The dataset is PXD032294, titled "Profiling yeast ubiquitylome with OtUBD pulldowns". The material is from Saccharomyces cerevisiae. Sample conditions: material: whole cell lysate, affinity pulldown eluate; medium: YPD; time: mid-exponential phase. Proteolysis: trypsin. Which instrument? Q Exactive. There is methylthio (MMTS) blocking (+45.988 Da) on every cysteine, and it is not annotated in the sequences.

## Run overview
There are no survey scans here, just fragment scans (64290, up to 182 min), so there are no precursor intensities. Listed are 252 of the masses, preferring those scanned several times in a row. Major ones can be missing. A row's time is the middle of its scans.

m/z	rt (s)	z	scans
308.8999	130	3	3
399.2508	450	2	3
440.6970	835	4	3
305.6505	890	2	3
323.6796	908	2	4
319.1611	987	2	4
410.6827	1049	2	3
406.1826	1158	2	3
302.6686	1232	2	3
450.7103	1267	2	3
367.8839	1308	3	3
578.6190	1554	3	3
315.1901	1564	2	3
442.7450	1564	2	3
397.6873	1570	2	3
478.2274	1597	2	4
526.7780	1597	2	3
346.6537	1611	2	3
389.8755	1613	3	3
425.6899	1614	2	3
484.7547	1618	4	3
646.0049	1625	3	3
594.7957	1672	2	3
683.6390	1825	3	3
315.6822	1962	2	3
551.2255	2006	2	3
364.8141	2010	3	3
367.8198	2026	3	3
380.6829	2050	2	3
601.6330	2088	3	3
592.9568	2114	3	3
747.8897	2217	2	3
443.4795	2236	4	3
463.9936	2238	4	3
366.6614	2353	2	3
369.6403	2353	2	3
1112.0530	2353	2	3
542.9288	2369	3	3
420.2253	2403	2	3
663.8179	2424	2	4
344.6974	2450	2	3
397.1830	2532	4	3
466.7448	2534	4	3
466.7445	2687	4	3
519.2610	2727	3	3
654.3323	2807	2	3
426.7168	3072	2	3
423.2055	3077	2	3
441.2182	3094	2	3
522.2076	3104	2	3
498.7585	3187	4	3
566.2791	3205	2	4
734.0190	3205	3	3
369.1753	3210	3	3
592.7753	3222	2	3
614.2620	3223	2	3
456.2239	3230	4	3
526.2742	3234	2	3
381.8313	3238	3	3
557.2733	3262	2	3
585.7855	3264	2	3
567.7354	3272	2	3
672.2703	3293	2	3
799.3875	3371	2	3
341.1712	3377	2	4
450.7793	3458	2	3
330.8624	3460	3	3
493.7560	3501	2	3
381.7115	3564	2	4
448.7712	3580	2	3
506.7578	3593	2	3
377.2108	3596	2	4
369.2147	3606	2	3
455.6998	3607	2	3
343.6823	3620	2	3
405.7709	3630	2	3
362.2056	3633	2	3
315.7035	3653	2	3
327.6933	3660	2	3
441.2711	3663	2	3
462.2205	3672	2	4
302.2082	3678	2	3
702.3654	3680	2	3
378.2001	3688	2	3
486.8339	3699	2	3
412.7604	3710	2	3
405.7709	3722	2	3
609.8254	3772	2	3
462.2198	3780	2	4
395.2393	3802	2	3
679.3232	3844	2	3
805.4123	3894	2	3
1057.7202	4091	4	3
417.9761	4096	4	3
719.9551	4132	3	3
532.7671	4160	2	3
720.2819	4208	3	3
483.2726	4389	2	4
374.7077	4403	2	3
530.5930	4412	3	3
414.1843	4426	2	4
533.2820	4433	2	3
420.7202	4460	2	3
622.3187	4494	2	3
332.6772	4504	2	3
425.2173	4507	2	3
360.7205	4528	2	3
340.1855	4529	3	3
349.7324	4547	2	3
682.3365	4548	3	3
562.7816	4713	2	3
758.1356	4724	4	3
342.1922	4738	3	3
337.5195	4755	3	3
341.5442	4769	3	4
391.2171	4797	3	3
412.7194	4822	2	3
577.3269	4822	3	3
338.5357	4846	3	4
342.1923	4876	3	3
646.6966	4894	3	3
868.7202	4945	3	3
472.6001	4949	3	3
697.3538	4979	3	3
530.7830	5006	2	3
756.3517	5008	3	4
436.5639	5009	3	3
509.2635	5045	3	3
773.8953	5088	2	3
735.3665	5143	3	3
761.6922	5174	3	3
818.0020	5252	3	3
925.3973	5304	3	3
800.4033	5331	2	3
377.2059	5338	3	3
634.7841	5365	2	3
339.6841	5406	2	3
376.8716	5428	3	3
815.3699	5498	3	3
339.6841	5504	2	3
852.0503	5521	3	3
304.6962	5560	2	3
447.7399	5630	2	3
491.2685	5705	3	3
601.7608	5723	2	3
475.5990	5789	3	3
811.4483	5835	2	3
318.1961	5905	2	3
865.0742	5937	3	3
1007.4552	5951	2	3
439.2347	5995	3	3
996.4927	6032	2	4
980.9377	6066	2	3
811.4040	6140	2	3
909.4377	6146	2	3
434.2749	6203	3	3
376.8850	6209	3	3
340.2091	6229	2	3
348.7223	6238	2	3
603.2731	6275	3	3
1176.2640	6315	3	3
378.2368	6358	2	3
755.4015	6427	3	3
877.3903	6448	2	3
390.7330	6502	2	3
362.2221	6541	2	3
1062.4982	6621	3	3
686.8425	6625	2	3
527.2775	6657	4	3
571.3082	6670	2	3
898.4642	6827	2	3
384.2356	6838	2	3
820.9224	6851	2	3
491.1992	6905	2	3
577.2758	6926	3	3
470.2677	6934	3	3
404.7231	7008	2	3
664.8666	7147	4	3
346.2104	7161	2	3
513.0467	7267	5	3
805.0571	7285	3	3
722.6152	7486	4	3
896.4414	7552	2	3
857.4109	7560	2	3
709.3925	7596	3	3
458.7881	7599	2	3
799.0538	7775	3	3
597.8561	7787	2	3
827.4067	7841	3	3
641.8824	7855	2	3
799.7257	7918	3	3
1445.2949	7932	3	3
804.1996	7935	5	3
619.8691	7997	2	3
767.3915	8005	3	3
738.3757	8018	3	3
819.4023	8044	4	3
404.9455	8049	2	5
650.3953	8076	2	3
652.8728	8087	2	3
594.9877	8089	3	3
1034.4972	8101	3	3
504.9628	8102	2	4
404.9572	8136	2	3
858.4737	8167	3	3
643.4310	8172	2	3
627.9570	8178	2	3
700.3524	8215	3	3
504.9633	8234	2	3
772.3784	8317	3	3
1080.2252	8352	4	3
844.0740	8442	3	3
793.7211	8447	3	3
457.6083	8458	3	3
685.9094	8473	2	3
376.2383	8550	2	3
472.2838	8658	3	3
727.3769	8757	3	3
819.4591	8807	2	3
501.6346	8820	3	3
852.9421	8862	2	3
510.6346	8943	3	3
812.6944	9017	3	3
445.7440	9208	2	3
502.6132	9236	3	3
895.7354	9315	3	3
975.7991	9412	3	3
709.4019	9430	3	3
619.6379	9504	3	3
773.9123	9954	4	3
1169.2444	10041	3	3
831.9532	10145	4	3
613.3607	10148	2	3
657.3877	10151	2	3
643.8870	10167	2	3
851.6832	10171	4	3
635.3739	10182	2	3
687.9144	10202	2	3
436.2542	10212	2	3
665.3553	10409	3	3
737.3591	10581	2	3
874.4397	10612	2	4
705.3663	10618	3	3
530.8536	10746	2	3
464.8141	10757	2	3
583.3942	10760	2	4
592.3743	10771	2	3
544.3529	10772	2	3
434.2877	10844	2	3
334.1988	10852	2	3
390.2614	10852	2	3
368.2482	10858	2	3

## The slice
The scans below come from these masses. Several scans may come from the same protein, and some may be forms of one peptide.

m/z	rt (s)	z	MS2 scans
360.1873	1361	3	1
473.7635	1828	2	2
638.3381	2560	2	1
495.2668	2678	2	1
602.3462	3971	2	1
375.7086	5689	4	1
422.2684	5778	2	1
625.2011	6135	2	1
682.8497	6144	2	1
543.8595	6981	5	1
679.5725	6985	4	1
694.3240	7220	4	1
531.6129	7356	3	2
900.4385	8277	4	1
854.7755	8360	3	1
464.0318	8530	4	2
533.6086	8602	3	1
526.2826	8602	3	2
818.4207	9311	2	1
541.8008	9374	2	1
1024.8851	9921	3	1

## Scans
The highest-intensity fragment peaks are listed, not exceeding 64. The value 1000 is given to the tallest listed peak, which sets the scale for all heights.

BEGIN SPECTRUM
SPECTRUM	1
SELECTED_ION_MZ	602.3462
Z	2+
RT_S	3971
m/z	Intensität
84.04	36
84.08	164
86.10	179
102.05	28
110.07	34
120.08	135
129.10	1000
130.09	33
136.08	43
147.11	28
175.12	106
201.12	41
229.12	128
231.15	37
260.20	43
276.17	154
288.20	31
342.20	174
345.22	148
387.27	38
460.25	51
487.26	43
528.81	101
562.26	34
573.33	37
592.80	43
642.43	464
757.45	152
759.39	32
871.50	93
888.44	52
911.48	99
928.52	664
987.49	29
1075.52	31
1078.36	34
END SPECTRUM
Annotated peaks: -
Sequences that fit: no peptide assigned

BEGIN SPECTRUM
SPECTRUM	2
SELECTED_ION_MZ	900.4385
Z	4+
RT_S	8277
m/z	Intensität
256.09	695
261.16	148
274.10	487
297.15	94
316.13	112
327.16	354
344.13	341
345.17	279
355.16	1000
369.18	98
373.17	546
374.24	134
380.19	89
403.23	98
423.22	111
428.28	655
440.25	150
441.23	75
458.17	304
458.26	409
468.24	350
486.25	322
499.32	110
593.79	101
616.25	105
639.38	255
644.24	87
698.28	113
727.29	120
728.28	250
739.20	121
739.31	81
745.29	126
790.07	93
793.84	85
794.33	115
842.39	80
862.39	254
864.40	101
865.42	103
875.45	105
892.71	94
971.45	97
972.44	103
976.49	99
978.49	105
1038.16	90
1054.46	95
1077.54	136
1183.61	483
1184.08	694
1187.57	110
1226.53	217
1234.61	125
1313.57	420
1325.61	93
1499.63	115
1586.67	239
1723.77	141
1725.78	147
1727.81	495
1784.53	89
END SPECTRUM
Annotated peaks: -
Sequences that fit: not identified

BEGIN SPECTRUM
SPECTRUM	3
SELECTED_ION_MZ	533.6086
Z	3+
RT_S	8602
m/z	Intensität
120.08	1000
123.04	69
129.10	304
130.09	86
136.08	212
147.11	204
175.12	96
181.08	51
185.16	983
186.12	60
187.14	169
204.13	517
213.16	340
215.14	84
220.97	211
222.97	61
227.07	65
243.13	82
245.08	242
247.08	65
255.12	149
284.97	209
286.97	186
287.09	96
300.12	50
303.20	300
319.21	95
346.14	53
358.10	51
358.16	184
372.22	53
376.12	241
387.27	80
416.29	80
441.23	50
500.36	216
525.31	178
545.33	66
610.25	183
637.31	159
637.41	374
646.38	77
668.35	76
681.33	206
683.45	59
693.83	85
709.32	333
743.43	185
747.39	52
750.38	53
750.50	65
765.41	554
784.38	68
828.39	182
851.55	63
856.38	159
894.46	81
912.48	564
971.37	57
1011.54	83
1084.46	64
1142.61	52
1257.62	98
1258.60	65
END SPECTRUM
Annotated peaks:
| m/z | ion |
|---|---|
| 120.08 | imm(F) |
| 129.10 | y1-H2O+ |
| 130.09 | y1-NH3+ |
| 147.11 | y1+ |
| 185.16 | a2+ |
| 186.12 | y2-H2O+ |
| 204.13 | y2+ |
| 213.16 | b2+ |
| 215.14 | int LE-CO |
| 243.13 | int LE |
| 303.20 | y3+ |
| 372.22 | y7++ |
| 416.29 | y4+ |
| 441.23 | int PTEI |
| 545.33 | y5+ |
| 610.25 | b5+ |
| 646.38 | y6+ |
| 681.33 | a6+ |
| 693.83 | y12++ |
| 709.32 | b6+ |
| 743.43 | y7+ |
| 750.38 | y13++ |
| 828.39 | a7+ |
| 856.38 | b7+ |
| 1257.62 | y11+ |
Sequences that fit:
- VLEDMVFPTEIVGK with a sodium ion in place of a proton (+21.982 Da); the site is not settled (90%)

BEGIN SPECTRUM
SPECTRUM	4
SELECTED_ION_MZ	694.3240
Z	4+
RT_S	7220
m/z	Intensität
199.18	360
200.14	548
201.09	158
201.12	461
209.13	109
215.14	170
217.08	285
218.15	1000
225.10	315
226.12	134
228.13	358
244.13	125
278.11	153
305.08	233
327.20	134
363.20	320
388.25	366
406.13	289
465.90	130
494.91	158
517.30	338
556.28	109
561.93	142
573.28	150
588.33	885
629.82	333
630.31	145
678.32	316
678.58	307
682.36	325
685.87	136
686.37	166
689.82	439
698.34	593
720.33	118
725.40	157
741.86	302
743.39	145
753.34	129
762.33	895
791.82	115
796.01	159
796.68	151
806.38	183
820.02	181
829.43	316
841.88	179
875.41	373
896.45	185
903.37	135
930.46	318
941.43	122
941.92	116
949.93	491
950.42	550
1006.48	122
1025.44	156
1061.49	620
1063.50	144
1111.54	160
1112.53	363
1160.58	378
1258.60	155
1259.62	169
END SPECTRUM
Annotated peaks:
| m/z | ion |
|---|---|
| 200.14 | y2-H2O+ |
| 201.09 | int EA |
| 201.12 | y2-NH3+ |
| 217.08 | int DT |
| 218.15 | y2+ |
| 225.10 | int SH |
| 244.13 | int DK |
| 363.20 | y7++ |
| 388.25 | y4+ |
| 465.90 | y13+++ |
| 494.91 | y14+++ |
| 517.30 | y5+ |
| 556.28 | y11++ |
| 588.33 | y6+ |
| 629.82 | y12++ |
| 678.32 | parent-CH4SO++++ |
| 689.82 | parent-H2O++++ |
| 698.34 | y13++ |
| 725.40 | y7+ |
| 741.86 | y14++ |
| 753.34 | b20+++ |
| 806.38 | y15++ |
| 820.02 | b22+++ |
| 896.45 | y9+ |
| 941.43 | y18-NH3++ |
| 949.93 | y18++ |
| 1006.48 | y19++ |
| 1025.44 | b18++ |
| 1111.54 | y11+ |
Sequences that fit:
- (carb)-M(ox)DTDKLISEAESHFSQGNHAEAVAK (65%)
- M(ox)DTDK(carb)LISEAESHFSQGNHAEAVAK (10%)
- anything else (25%)
Localization is not certain.

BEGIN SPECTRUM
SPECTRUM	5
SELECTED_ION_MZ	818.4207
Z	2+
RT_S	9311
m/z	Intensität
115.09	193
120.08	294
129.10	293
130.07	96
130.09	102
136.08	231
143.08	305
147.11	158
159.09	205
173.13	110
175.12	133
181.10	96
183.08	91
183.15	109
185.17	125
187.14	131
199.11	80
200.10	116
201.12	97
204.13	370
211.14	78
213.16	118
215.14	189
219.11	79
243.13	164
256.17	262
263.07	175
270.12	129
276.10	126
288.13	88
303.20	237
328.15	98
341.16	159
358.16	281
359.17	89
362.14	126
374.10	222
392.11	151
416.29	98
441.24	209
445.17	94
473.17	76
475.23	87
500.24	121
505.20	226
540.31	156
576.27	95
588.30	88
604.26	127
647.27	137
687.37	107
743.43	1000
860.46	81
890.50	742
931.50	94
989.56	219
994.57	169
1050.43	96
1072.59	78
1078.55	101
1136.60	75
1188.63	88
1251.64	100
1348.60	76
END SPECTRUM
Relative to scan 3, this peptide measures about 37.02 Da heavier. Recurring here: that scan's y1+, y2+, y3+, y4+ and y7+. Moved by the same mass: scan 3's b5+ to 647.27.
Annotated peaks:
| m/z | ion |
|---|---|
| 115.09 | a1+ |
| 120.08 | imm(F) |
| 129.10 | y1-H2O+ |
| 130.09 | y1-NH3+ |
| 143.08 | b1+ |
| 147.11 | y1+ |
| 181.10 | int PT-H2O |
| 185.17 | int IV-CO |
| 199.11 | int PT |
| 204.13 | y2+ |
| 213.16 | int IV |
| 215.14 | int LE-CO |
| 243.13 | int LE |
| 256.17 | b2+ |
| 263.07 | int DM(ox) |
| 303.20 | y3+ |
| 328.15 | int PTE |
| 358.16 | int LED |
| 362.14 | int DM(ox)V |
| 374.10 | int EDM(ox)-H2O |
| 392.11 | int EDM(ox) |
| 416.29 | y4+ |
| 441.24 | int PTEI |
| 500.24 | b4+ |
| 505.20 | int LEDM(ox) |
| 540.31 | int PTEIV |
| 647.27 | b5+ |
| 743.43 | y7+ |
| 890.50 | y8+ |
| 989.56 | y9+ |
| 1136.60 | y10+ |
| 1251.64 | y11+ |
Sequences that fit:
- (carb)-VLEDM(ox)VFPTEIVGK (90%)

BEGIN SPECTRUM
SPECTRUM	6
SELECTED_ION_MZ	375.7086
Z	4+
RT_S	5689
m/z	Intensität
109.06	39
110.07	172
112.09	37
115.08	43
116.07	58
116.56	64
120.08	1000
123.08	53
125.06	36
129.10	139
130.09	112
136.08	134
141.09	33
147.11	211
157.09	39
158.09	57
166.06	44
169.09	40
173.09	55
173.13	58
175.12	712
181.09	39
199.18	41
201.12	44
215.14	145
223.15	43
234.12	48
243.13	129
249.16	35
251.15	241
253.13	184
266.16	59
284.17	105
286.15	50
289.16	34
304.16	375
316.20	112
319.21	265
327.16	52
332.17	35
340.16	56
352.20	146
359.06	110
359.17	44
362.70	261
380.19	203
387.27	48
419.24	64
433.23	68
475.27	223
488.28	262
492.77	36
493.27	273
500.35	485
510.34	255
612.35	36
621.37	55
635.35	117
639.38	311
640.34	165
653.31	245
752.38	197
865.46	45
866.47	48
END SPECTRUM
Annotated peaks:
| m/z | ion |
|---|---|
| 110.07 | imm(H) |
| 112.09 | imm(R-NH3) |
| 120.08 | imm(F) |
| 158.09 | y1-NH3+ |
| 175.12 | y1+ |
| 286.15 | y2-H2O+ |
| 289.16 | b7+++ |
| 304.16 | y2+ |
| 327.16 | b5++ |
| 419.24 | y10+++ |
| 433.23 | b7++ |
| 488.28 | y4+ |
| 635.35 | y5+ |
| 653.31 | b5+ |
| 752.38 | b6+ |
| 865.46 | b7+ |
| 866.47 | b7+ M+1 |
Sequences that fit:
- FPDRHVIFLAER (99%)

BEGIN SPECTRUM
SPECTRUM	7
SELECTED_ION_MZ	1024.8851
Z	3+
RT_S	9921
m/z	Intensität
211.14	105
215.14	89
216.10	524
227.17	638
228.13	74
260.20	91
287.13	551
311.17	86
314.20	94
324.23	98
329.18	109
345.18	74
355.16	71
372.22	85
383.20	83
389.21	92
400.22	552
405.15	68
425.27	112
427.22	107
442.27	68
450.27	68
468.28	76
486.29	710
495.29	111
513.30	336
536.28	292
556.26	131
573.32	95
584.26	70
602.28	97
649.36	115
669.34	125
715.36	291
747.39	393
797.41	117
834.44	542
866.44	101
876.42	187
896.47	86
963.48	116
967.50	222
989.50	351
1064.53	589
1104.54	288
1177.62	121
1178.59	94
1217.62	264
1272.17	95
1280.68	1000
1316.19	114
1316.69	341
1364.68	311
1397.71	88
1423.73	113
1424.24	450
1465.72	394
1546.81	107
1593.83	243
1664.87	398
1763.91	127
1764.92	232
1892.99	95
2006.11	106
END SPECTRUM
Annotated peaks:
| m/z | ion |
|---|---|
| 216.10 | int SQ |
| 227.17 | b2+ |
| 228.13 | int QV |
| 260.20 | y2+ |
| 287.13 | int SQA |
| 311.17 | int LSQ-H2O |
| 314.20 | b3+ |
| 329.18 | int LSQ |
| 400.22 | int LSQA |
| 427.22 | int PSEL |
| 442.27 | b4+ |
| 468.28 | y4-H2O+ |
| 486.29 | y4+ |
| 495.29 | b5-H2O+ |
| 513.30 | b5+ |
| 556.26 | int PSELE |
| 573.32 | y5+ |
| 669.34 | int PSELEL |
| 747.39 | y7+ |
| 797.41 | y14++ |
| 876.42 | y8+ |
| 989.50 | y9+ |
| 1104.54 | y10+ |
| 1217.62 | y11+ |
| 1272.17 | y23-NH3++ |
| 1280.68 | y23++ |
| 1316.19 | y24++ |
| 1316.69 | y24++ M+1 |
| 1364.68 | y12+ |
| 1423.73 | y26++ |
| 1465.72 | y13+ |
| 1593.83 | y14+ |
| 1664.87 | y15+ |
| 1763.91 | y16+ |
| 1764.92 | y16+ M+1 |
Sequences that fit:
- ILSQAPSELELQVAKTFIDLESSSPELK (99%)

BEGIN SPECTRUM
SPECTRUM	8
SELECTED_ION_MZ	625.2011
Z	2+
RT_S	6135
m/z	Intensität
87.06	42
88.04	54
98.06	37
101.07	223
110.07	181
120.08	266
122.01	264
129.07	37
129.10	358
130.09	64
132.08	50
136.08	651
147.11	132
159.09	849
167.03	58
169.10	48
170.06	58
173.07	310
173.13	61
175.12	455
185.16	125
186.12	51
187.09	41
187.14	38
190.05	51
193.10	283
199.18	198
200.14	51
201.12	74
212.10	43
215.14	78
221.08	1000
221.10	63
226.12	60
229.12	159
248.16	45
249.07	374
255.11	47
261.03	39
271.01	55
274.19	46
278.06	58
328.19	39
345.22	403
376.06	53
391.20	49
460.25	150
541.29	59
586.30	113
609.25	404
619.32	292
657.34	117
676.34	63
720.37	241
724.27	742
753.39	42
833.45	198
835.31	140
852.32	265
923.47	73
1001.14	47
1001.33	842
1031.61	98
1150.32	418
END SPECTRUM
Annotated peaks:
| m/z | ion |
|---|---|
| 88.04 | imm(D) |
| 101.07 | imm(Q) |
| 175.12 | y1+ |
| 221.08 | a2+ |
| 249.07 | b2+ |
| 274.19 | y2+ |
| 278.06 | int CQ |
| 345.22 | y3+ |
| 460.25 | y4+ |
| 609.25 | y5+ |
| 724.27 | y6+ |
| 835.31 | y7-NH3+ |
| 852.32 | y7+ |
| 1001.33 | y8+ |
| 1150.32 | y9+ |
Sequences that fit:
- VCCQDCDAVR (99%)

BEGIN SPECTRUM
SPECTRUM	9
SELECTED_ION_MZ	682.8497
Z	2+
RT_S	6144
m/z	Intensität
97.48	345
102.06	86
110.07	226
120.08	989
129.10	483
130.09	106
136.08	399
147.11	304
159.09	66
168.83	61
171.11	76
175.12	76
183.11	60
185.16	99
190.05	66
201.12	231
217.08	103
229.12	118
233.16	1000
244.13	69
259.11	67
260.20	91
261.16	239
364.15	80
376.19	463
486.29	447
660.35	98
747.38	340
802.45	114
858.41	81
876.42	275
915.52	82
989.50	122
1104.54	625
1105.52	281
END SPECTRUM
Relative to scan 7, the neutral mass is about 1707.95 Da lighter. Recurring here: that scan's y2+, y4+, y7+, y8+, y9+ and y10+.
Annotated peaks:
| m/z | ion |
|---|---|
| 102.06 | imm(E) |
| 120.08 | imm(F) |
| 129.10 | y1-H2O+ |
| 130.09 | y1-NH3+ |
| 147.11 | y1+ |
| 201.12 | int ID-CO |
| 217.08 | int ES |
| 229.12 | int ID |
| 233.16 | a2+ |
| 260.20 | y2+ |
| 261.16 | b2+ |
| 376.19 | b3+ |
| 486.29 | y4+ |
| 660.35 | y6+ |
| 747.38 | y7+ |
| 858.41 | y8-H2O+ |
| 876.42 | y8+ |
| 989.50 | y9+ |
| 1104.54 | y10+ |
Sequences that fit:
- FIDLESSSPELK (99%)

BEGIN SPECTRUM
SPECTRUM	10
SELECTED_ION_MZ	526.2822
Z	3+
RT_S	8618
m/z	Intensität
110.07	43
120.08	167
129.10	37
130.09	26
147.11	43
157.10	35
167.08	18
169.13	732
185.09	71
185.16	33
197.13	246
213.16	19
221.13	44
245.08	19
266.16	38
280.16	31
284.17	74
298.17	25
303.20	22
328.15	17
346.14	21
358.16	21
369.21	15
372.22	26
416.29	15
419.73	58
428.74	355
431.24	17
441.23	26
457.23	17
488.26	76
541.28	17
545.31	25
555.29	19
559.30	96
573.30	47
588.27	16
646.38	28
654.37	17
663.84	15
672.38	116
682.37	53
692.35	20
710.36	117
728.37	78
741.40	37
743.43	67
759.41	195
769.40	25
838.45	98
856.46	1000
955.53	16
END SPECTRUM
Relative to scan 3, this peptide measures about 21.98 Da lighter. Recurring here: that scan's b2+, y1+, y3+, y4+, y6+, y7+ and y7++. Moved by the same mass: that scan's b5+ to 588.27.
Annotated peaks:
| m/z | ion |
|---|---|
| 120.08 | imm(F) |
| 129.10 | y1-H2O+ |
| 130.09 | y1-NH3+ |
| 147.11 | y1+ |
| 185.16 | a2+ |
| 213.16 | b2+ |
| 303.20 | y3+ |
| 372.22 | y7++ |
| 416.29 | y4+ |
| 457.23 | b4+ |
| 588.27 | b5+ |
| 646.38 | y6+ |
| 743.43 | y7+ |
Sequences that fit:
- VLEDMVFPTEIVGK (90%)

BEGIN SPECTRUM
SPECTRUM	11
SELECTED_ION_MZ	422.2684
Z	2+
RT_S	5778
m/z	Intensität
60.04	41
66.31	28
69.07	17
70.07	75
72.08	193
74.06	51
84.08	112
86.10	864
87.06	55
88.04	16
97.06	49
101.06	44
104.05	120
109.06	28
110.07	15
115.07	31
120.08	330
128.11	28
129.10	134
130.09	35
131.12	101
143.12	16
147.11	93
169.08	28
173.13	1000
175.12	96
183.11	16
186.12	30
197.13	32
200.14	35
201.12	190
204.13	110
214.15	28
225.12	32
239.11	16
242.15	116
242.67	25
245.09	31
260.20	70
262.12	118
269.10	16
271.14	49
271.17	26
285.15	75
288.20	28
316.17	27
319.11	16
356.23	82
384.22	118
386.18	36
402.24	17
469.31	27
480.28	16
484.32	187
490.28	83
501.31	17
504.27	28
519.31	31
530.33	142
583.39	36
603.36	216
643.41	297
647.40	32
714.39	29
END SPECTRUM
Annotated peaks:
| m/z | ion |
|---|---|
| 60.04 | a1+ |
| 72.08 | imm(V) |
| 84.08 | imm(K-NH3) |
| 86.10 | imm(L/I) |
| 87.06 | imm(N) |
| 129.10 | y1-H2O+ |
| 130.09 | y1-NH3+ |
| 147.11 | y1+ |
| 173.13 | a2+ |
| 183.11 | b2-H2O+ |
| 201.12 | b2+ |
| 260.20 | y2+ |
| 271.14 | int GNV |
| 285.15 | int LGN |
| 384.22 | int LGNV |
| 530.33 | y5+ |
| 643.41 | y6+ |
Sequences that fit:
- SILGNVIK (90%)

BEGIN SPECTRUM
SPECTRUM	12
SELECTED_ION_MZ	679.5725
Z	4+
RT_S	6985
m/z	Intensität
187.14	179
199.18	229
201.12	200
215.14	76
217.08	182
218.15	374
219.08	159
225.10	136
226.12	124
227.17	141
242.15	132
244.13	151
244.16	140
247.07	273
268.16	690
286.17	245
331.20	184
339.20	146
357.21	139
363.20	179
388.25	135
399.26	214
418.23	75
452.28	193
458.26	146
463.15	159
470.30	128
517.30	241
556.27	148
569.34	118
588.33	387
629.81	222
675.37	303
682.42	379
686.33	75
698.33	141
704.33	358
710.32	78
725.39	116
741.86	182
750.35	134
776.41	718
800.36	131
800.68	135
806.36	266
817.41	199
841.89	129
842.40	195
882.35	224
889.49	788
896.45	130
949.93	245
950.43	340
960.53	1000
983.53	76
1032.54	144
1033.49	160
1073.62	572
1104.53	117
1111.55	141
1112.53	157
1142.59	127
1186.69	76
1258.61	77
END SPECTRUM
Annotated peaks:
| m/z | ion |
|---|---|
| 201.12 | y2-NH3+ |
| 218.15 | y2+ |
| 219.08 | a2+ |
| 242.15 | int AVA |
| 247.07 | b2+ |
| 357.21 | int DKL |
| 363.20 | y7++ |
| 388.25 | y4+ |
| 458.26 | int TDKL |
| 463.15 | b4+ |
| 517.30 | y5+ |
| 556.27 | y11++ |
| 588.33 | y6+ |
| 629.81 | y12++ |
| 686.33 | b6-H2O+ |
| 698.33 | y13++ |
| 704.33 | b6+ |
| 725.39 | y7+ |
| 741.86 | y14++ |
| 800.36 | b22+++ |
| 806.36 | y15++ |
| 817.41 | b7+ |
| 841.89 | y16++ |
| 842.40 | y16++ M+1 |
| 896.45 | y9+ |
| 949.93 | y18++ |
| 950.43 | y18++ M+1 |
| 1033.49 | b9+ |
| 1104.53 | b10+ |
| 1111.55 | y11+ |
| 1258.61 | y12+ |
Sequences that fit:
- MDTDKLISEAESHFSQGNHAEAVAK (99%)
Likely interfering peptide: ATILALTSAVSSPK (2+), giving y2+ 244.16, b3+ 286.17, y3+ 331.20, b4+ 399.26, y4+ 418.23, b5+ 470.30, y8+ 776.41, y9+ 889.49, y10+ 960.53, y11+ 1073.62

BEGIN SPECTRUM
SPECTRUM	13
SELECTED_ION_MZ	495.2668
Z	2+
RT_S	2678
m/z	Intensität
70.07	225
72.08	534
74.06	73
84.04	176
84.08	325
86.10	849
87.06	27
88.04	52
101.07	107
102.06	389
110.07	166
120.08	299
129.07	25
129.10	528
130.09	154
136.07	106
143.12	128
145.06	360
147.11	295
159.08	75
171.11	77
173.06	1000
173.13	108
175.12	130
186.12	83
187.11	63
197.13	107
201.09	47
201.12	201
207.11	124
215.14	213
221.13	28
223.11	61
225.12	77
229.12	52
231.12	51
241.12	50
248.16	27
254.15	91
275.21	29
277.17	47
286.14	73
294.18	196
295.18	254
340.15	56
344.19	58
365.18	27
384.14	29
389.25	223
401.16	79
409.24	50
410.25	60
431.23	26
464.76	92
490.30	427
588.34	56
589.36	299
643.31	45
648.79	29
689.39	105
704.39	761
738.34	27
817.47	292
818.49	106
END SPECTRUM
Annotated peaks:
| m/z | ion |
|---|---|
| 72.08 | imm(V) |
| 74.06 | imm(T) |
| 84.04 | imm(E-H2O) |
| 84.08 | imm(K-NH3) |
| 86.10 | imm(L/I) |
| 88.04 | imm(D) |
| 102.06 | imm(E) |
| 129.10 | y1-H2O+ |
| 130.09 | y1-NH3+ |
| 145.06 | a1+ |
| 147.11 | y1+ |
| 159.08 | int TG |
| 173.06 | b1+ |
| 173.13 | int VT-CO |
| 186.12 | int GK |
| 201.12 | int VT |
| 229.12 | int ID |
| 275.21 | y2+ |
| 286.14 | b2+ |
| 295.18 | y6++ |
| 344.19 | int TGGK |
| 389.25 | y4+ |
| 401.16 | b3+ |
| 409.24 | y8++ |
| 490.30 | y5+ |
| 589.36 | y6+ |
| 704.39 | y7+ |
| 817.47 | y8+ |
Sequences that fit:
- (carb)-EIDVTGGKK (90%)

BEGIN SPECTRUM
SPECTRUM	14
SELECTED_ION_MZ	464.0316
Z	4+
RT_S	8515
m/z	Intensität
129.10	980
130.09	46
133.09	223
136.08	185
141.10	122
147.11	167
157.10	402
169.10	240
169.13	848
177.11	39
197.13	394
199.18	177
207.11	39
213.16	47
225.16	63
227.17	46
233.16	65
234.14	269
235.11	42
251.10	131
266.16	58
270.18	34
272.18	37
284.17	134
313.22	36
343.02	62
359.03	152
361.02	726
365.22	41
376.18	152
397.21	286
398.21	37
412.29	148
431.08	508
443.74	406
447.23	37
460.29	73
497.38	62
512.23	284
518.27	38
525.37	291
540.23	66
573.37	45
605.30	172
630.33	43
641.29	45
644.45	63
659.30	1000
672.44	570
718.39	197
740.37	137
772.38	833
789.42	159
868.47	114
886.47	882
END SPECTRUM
Annotated peaks:
| m/z | ion |
|---|---|
| 129.10 | y1-H2O+ |
| 130.09 | y1-NH3+ |
| 136.08 | imm(Y) |
| 147.11 | y1+ |
| 266.16 | y2-H2O+ |
| 284.17 | y2+ |
| 313.22 | b3+ |
| 365.22 | int PVPA |
| 412.29 | b4+ |
| 443.74 | y8++ |
| 447.23 | y3+ |
| 497.38 | a5+ |
| 518.27 | y4+ |
| 525.37 | b5+ |
| 605.30 | y5+ |
| 644.45 | a6+ |
| 672.44 | b6+ |
| 718.39 | y6+ |
| 789.42 | y7+ |
| 868.47 | y8-H2O+ |
| 886.47 | y8+ |
Sequences that fit:
- KALVLFVPVPALSAYHK (99%)

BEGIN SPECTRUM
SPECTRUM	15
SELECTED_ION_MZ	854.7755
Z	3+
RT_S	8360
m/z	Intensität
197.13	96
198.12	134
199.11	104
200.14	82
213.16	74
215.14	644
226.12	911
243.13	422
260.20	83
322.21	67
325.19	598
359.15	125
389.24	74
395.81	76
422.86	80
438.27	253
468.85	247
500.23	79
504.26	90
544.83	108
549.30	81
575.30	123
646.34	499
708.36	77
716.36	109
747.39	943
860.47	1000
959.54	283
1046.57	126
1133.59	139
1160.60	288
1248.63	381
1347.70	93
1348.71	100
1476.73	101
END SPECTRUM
Annotated peaks:
| m/z | ion |
|---|---|
| 198.12 | int PQ-CO |
| 213.16 | int VL |
| 215.14 | a2+ |
| 226.12 | int PQ |
| 243.13 | b2+ |
| 260.20 | y2+ |
| 325.19 | int PQV |
| 359.15 | int TAAD |
| 389.24 | y3+ |
| 438.27 | int PQVL |
| 504.26 | y4+ |
| 549.30 | b5-H2O+ |
| 575.30 | y5+ |
| 646.34 | y6+ |
| 716.36 | int PQVLYD |
| 747.39 | y7+ |
| 860.47 | y8+ |
| 959.54 | y9+ |
| 1046.57 | y10+ |
| 1160.60 | y21++ |
| 1248.63 | y12+ |
| 1347.70 | y13+ |
| 1348.71 | y13+ M+1 |
| 1476.73 | y14+ |
Sequences that fit:
- IEPQVLYDKEVDSSVITAADELK (99%)

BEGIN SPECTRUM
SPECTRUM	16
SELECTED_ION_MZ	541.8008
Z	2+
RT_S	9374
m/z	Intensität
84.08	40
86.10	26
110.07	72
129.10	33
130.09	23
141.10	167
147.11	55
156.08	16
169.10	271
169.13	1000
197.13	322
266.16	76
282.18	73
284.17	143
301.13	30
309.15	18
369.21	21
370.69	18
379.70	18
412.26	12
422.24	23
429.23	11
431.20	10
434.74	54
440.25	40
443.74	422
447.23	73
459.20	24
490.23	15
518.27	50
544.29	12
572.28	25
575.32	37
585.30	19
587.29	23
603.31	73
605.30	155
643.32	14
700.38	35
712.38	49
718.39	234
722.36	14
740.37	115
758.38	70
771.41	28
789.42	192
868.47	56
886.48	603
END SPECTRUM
Against scan 14, the neutral mass is about 770.51 Da lighter. Shared peaks include scan 14's y2+, y3+, y4+, y5+, y6+, y7+, y8+ and y8++.
Annotated peaks:
| m/z | ion |
|---|---|
| 84.08 | imm(K-NH3) |
| 86.10 | imm(L/I) |
| 110.07 | imm(H) |
| 129.10 | y1-H2O+ |
| 130.09 | y1-NH3+ |
| 141.10 | int PA-CO |
| 147.11 | y1+ |
| 169.10 | int PA |
| 169.13 | a2+ |
| 197.13 | b2+ |
| 266.16 | y2-H2O+ |
| 282.18 | int PAL |
| 284.17 | y2+ |
| 301.13 | int YH |
| 369.21 | int PALS |
| 429.23 | y3-H2O+ |
| 434.74 | y8-H2O++ |
| 440.25 | int PALSA |
| 443.74 | y8++ |
| 447.23 | y3+ |
| 459.20 | int SAYH |
| 518.27 | y4+ |
| 587.29 | y5-H2O+ |
| 603.31 | int PALSAY |
| 605.30 | y5+ |
| 700.38 | y6-H2O+ |
| 718.39 | y6+ |
| 771.41 | y7-H2O+ |
| 789.42 | y7+ |
| 868.47 | y8-H2O+ |
| 886.48 | y8+ |
Sequences that fit:
- PVPALSAYHK (99%)

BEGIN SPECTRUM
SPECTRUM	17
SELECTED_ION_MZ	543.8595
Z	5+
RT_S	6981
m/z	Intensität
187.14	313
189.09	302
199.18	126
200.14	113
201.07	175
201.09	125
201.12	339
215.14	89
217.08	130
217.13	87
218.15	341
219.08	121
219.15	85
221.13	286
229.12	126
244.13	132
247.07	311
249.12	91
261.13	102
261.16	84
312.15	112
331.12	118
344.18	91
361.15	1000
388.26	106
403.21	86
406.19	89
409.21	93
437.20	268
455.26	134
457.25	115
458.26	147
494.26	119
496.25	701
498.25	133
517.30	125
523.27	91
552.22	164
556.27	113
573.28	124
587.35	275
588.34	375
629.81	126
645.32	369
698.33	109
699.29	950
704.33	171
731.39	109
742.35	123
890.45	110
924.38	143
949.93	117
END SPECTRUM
The same neutral mass as scan 12, at another charge and at about the same time. Shared peaks include that scan's y2+, y4+, y5+, y6+, y11++, y12++, y13++ and y18++.
Annotated peaks:
| m/z | ion |
|---|---|
| 200.14 | y2-H2O+ |
| 201.12 | y2-NH3+ |
| 218.15 | y2+ |
| 219.08 | a2+ |
| 247.07 | b2+ |
| 388.26 | y4+ |
| 409.21 | b7++ |
| 517.30 | y5+ |
| 556.27 | y11++ |
| 588.34 | y6+ |
| 629.81 | y12++ |
| 698.33 | y13++ |
| 704.33 | b6+ |
| 949.93 | y18++ |
Sequences that fit:
- MDTDKLISEAESHFSQGNHAEAVAK (90%)

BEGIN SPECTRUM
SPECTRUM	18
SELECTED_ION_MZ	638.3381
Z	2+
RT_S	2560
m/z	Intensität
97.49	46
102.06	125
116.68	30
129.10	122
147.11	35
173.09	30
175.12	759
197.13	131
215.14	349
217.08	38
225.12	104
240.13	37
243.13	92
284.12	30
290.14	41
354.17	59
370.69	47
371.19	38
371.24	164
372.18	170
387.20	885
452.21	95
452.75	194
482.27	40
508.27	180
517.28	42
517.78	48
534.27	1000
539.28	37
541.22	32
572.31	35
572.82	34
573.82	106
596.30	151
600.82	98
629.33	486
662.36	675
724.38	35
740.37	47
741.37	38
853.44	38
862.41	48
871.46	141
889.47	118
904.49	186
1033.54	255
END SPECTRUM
Annotated peaks:
| m/z | ion |
|---|---|
| 102.06 | a1+ |
| 175.12 | y1+ |
| 215.14 | a2+ |
| 225.12 | b2-H2O+ |
| 243.13 | b2+ |
| 290.14 | y2+ |
| 371.24 | int K(gg)K |
| 372.18 | int EK(gg) |
| 387.20 | y3+ |
| 452.75 | y6++ |
| 508.27 | y7-H2O++ |
| 517.28 | y7++ |
| 517.78 | y7++ M+1 |
| 534.27 | y4+ |
| 573.82 | y8++ |
| 596.30 | b4-H2O+ |
| 629.33 | parent-H2O++ |
| 662.36 | y5+ |
| 871.46 | b6-H2O+ |
| 889.47 | b6+ |
| 904.49 | y6+ |
| 1033.54 | y7+ |
Sequences that fit:
- ELEK(gg)KFPDR (90%)

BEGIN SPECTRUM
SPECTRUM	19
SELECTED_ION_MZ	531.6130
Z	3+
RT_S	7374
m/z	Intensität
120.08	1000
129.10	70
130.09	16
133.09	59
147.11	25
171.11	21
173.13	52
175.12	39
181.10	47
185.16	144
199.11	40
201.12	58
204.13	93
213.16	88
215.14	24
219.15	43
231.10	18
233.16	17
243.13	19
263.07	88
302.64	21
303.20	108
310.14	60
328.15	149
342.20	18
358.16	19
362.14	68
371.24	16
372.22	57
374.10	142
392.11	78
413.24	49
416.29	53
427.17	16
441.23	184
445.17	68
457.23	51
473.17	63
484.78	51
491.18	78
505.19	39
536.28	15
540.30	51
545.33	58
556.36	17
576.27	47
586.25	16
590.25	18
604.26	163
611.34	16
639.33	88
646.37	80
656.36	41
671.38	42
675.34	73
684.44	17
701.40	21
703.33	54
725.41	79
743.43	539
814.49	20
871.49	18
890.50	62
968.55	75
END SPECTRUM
Relative to scan 10, this peptide measures about 15.99 Da heavier. The peaks in common include that scan's b2+, b4+, y1+, y3+, y4+, y6+, y7+ and y7++. Moved by the same mass: scan 10's b5+ to 604.26.
Annotated peaks:
| m/z | ion |
|---|---|
| 120.08 | imm(F) |
| 129.10 | y1-H2O+ |
| 130.09 | y1-NH3+ |
| 147.11 | y1+ |
| 171.11 | int PT-CO |
| 181.10 | int PT-H2O |
| 185.16 | a2+ |
| 199.11 | int PT |
| 204.13 | y2+ |
| 213.16 | b2+ |
| 215.14 | int LE-CO |
| 231.10 | int TE |
| 243.13 | int LE |
| 263.07 | int DM(ox) |
| 303.20 | y3+ |
| 310.14 | int PTE-H2O |
| 328.15 | int PTE |
| 342.20 | b3+ |
| 358.16 | int LED |
| 362.14 | int DM(ox)V |
| 372.22 | y7++ |
| 374.10 | int EDM(ox)-H2O |
| 392.11 | int EDM(ox) |
| 416.29 | y4+ |
| 441.23 | int PTEI |
| 457.23 | b4+ |
| 491.18 | int EDM(ox)V |
| 505.19 | int LEDM(ox) |
| 540.30 | int PTEIV |
| 545.33 | y5+ |
| 576.27 | a5+ |
| 586.25 | b5-H2O+ |
| 604.26 | b5+ |
| 639.33 | b6-CH4SO+ |
| 646.37 | y6+ |
| 675.34 | a6+ |
| 703.33 | b6+ |
| 725.41 | y7-H2O+ |
| 743.43 | y7+ |
| 890.50 | y8+ |
Sequences that fit:
- VLEDM(ox)VFPTEIVGK (99%)

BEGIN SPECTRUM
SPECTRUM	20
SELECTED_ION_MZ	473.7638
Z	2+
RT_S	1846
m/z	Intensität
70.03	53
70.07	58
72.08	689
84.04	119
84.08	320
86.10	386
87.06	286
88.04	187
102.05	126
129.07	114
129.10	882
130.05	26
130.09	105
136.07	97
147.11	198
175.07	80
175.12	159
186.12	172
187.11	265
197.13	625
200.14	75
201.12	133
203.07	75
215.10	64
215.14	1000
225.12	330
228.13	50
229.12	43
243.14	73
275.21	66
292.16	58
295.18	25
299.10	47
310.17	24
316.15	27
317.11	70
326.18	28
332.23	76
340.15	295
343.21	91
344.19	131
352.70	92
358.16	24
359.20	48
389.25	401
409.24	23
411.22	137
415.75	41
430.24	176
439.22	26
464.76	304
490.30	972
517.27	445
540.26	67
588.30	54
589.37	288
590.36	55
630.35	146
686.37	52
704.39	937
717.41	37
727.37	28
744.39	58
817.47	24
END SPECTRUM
Compared with scan 13, the neutral mass is about 43.01 Da lighter. Shared peaks include that scan's y1+, y2+, y4+, y5+, y6++, y7+, y8+ and y8++. Shifted by that mass: that scan's b3+ to 358.16.
Annotated peaks:
| m/z | ion |
|---|---|
| 72.08 | imm(V) |
| 84.04 | imm(E-H2O) |
| 84.08 | imm(K-NH3) |
| 86.10 | imm(L/I) |
| 88.04 | imm(D) |
| 102.05 | a1+ |
| 129.10 | y1-H2O+ |
| 130.09 | y1-NH3+ |
| 147.11 | y1+ |
| 186.12 | int GK |
| 187.11 | int DV-CO |
| 201.12 | int VT |
| 215.10 | int DV |
| 215.14 | a2+ |
| 225.12 | b2-H2O+ |
| 229.12 | int ID |
| 243.14 | int GGK |
| 275.21 | y2+ |
| 295.18 | y6++ |
| 316.15 | int DVT |
| 332.23 | y3+ |
| 340.15 | b3-H2O+ |
| 344.19 | int TGGK |
| 352.70 | y7++ |
| 358.16 | b3+ |
| 389.25 | y4+ |
| 409.24 | y8++ |
| 439.22 | b4-H2O+ |
| 464.76 | parent-H2O++ |
| 490.30 | y5+ |
| 540.26 | b5-H2O+ |
| 686.37 | y7-H2O+ |
| 704.39 | y7+ |
| 817.47 | y8+ |
Sequences that fit:
- EIDVTGGKK (99%)

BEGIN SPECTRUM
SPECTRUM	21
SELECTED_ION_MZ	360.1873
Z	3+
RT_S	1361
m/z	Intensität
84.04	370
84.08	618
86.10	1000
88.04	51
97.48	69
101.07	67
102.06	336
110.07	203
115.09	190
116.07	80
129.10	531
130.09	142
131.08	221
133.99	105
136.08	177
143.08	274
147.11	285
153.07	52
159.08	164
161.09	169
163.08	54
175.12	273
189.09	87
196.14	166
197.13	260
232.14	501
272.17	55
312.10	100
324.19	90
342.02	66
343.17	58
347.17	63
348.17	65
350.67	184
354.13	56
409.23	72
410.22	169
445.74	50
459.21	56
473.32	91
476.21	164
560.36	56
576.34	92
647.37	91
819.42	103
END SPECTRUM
Annotated peaks:
| m/z | ion |
|---|---|
| 84.08 | imm(K-NH3) |
| 86.10 | imm(L/I) |
| 88.04 | imm(D) |
| 161.09 | a2+ |
| 175.12 | y1+ |
| 189.09 | b2+ |
| 324.19 | y6++ |
| 410.22 | y8++ |
| 445.74 | y9++ |
| 473.32 | y4+ |
| 560.36 | y5+ |
| 647.37 | y6+ |
| 819.42 | y8+ |
Sequences that fit:
- TSAGDSSLGKR (98%)

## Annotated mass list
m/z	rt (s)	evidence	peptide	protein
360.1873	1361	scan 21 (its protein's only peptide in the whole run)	TSAGDSSLGKR	STE13 (rests on one peptide)
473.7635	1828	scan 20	EIDVTGGKK	RPS7B
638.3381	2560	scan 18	ELEK(gg)KFPDR	RPS7B
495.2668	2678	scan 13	(carb)-EIDVTGGKK	RPS7B
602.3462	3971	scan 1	unknown	-
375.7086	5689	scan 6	FPDRHVIFLAER	RPS7B
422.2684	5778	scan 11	SILGNVIK	PAP2 (or a close relative)
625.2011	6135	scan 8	VCCQDCDAVR	ERV46
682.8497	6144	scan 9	FIDLESSSPELK	RPS7B
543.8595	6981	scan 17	MDTDKLISEAESHFSQGNHAEAVAK	RNQ1
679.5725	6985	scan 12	MDTDKLISEAESHFSQGNHAEAVAK	RNQ1
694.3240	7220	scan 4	(carb)-M(ox)DTDKLISEAESHFSQGNHAEAVAK (uncertain)	RNQ1, if the peptide is right
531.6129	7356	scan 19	VLEDM(ox)VFPTEIVGK	RPS7B
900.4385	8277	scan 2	unknown	-
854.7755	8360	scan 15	IEPQVLYDKEVDSSVITAADELK	MTC5
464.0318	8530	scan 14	KALVLFVPVPALSAYHK	RPS7B
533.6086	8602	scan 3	VLEDMVFPTEIVGK with a sodium ion in place of a proton (+21.982 Da) (unlocalised)	RPS7B
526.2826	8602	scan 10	VLEDMVFPTEIVGK	RPS7B
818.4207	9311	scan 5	(carb)-VLEDM(ox)VFPTEIVGK	RPS7B
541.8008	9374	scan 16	PVPALSAYHK	RPS7B
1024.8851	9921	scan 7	ILSQAPSELELQVAKTFIDLESSSPELK	RPS7B

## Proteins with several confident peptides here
- Scans 3, 5, 6, 7, 9, 10, 13, 14, 16, 18, 19 and 20: 8 peptides of Small ribosomal subunit protein eS7B (RPS7B, P48164). These scans cover residues 8-35, 48-72, 80-96 and 125-138 of its 190 residues.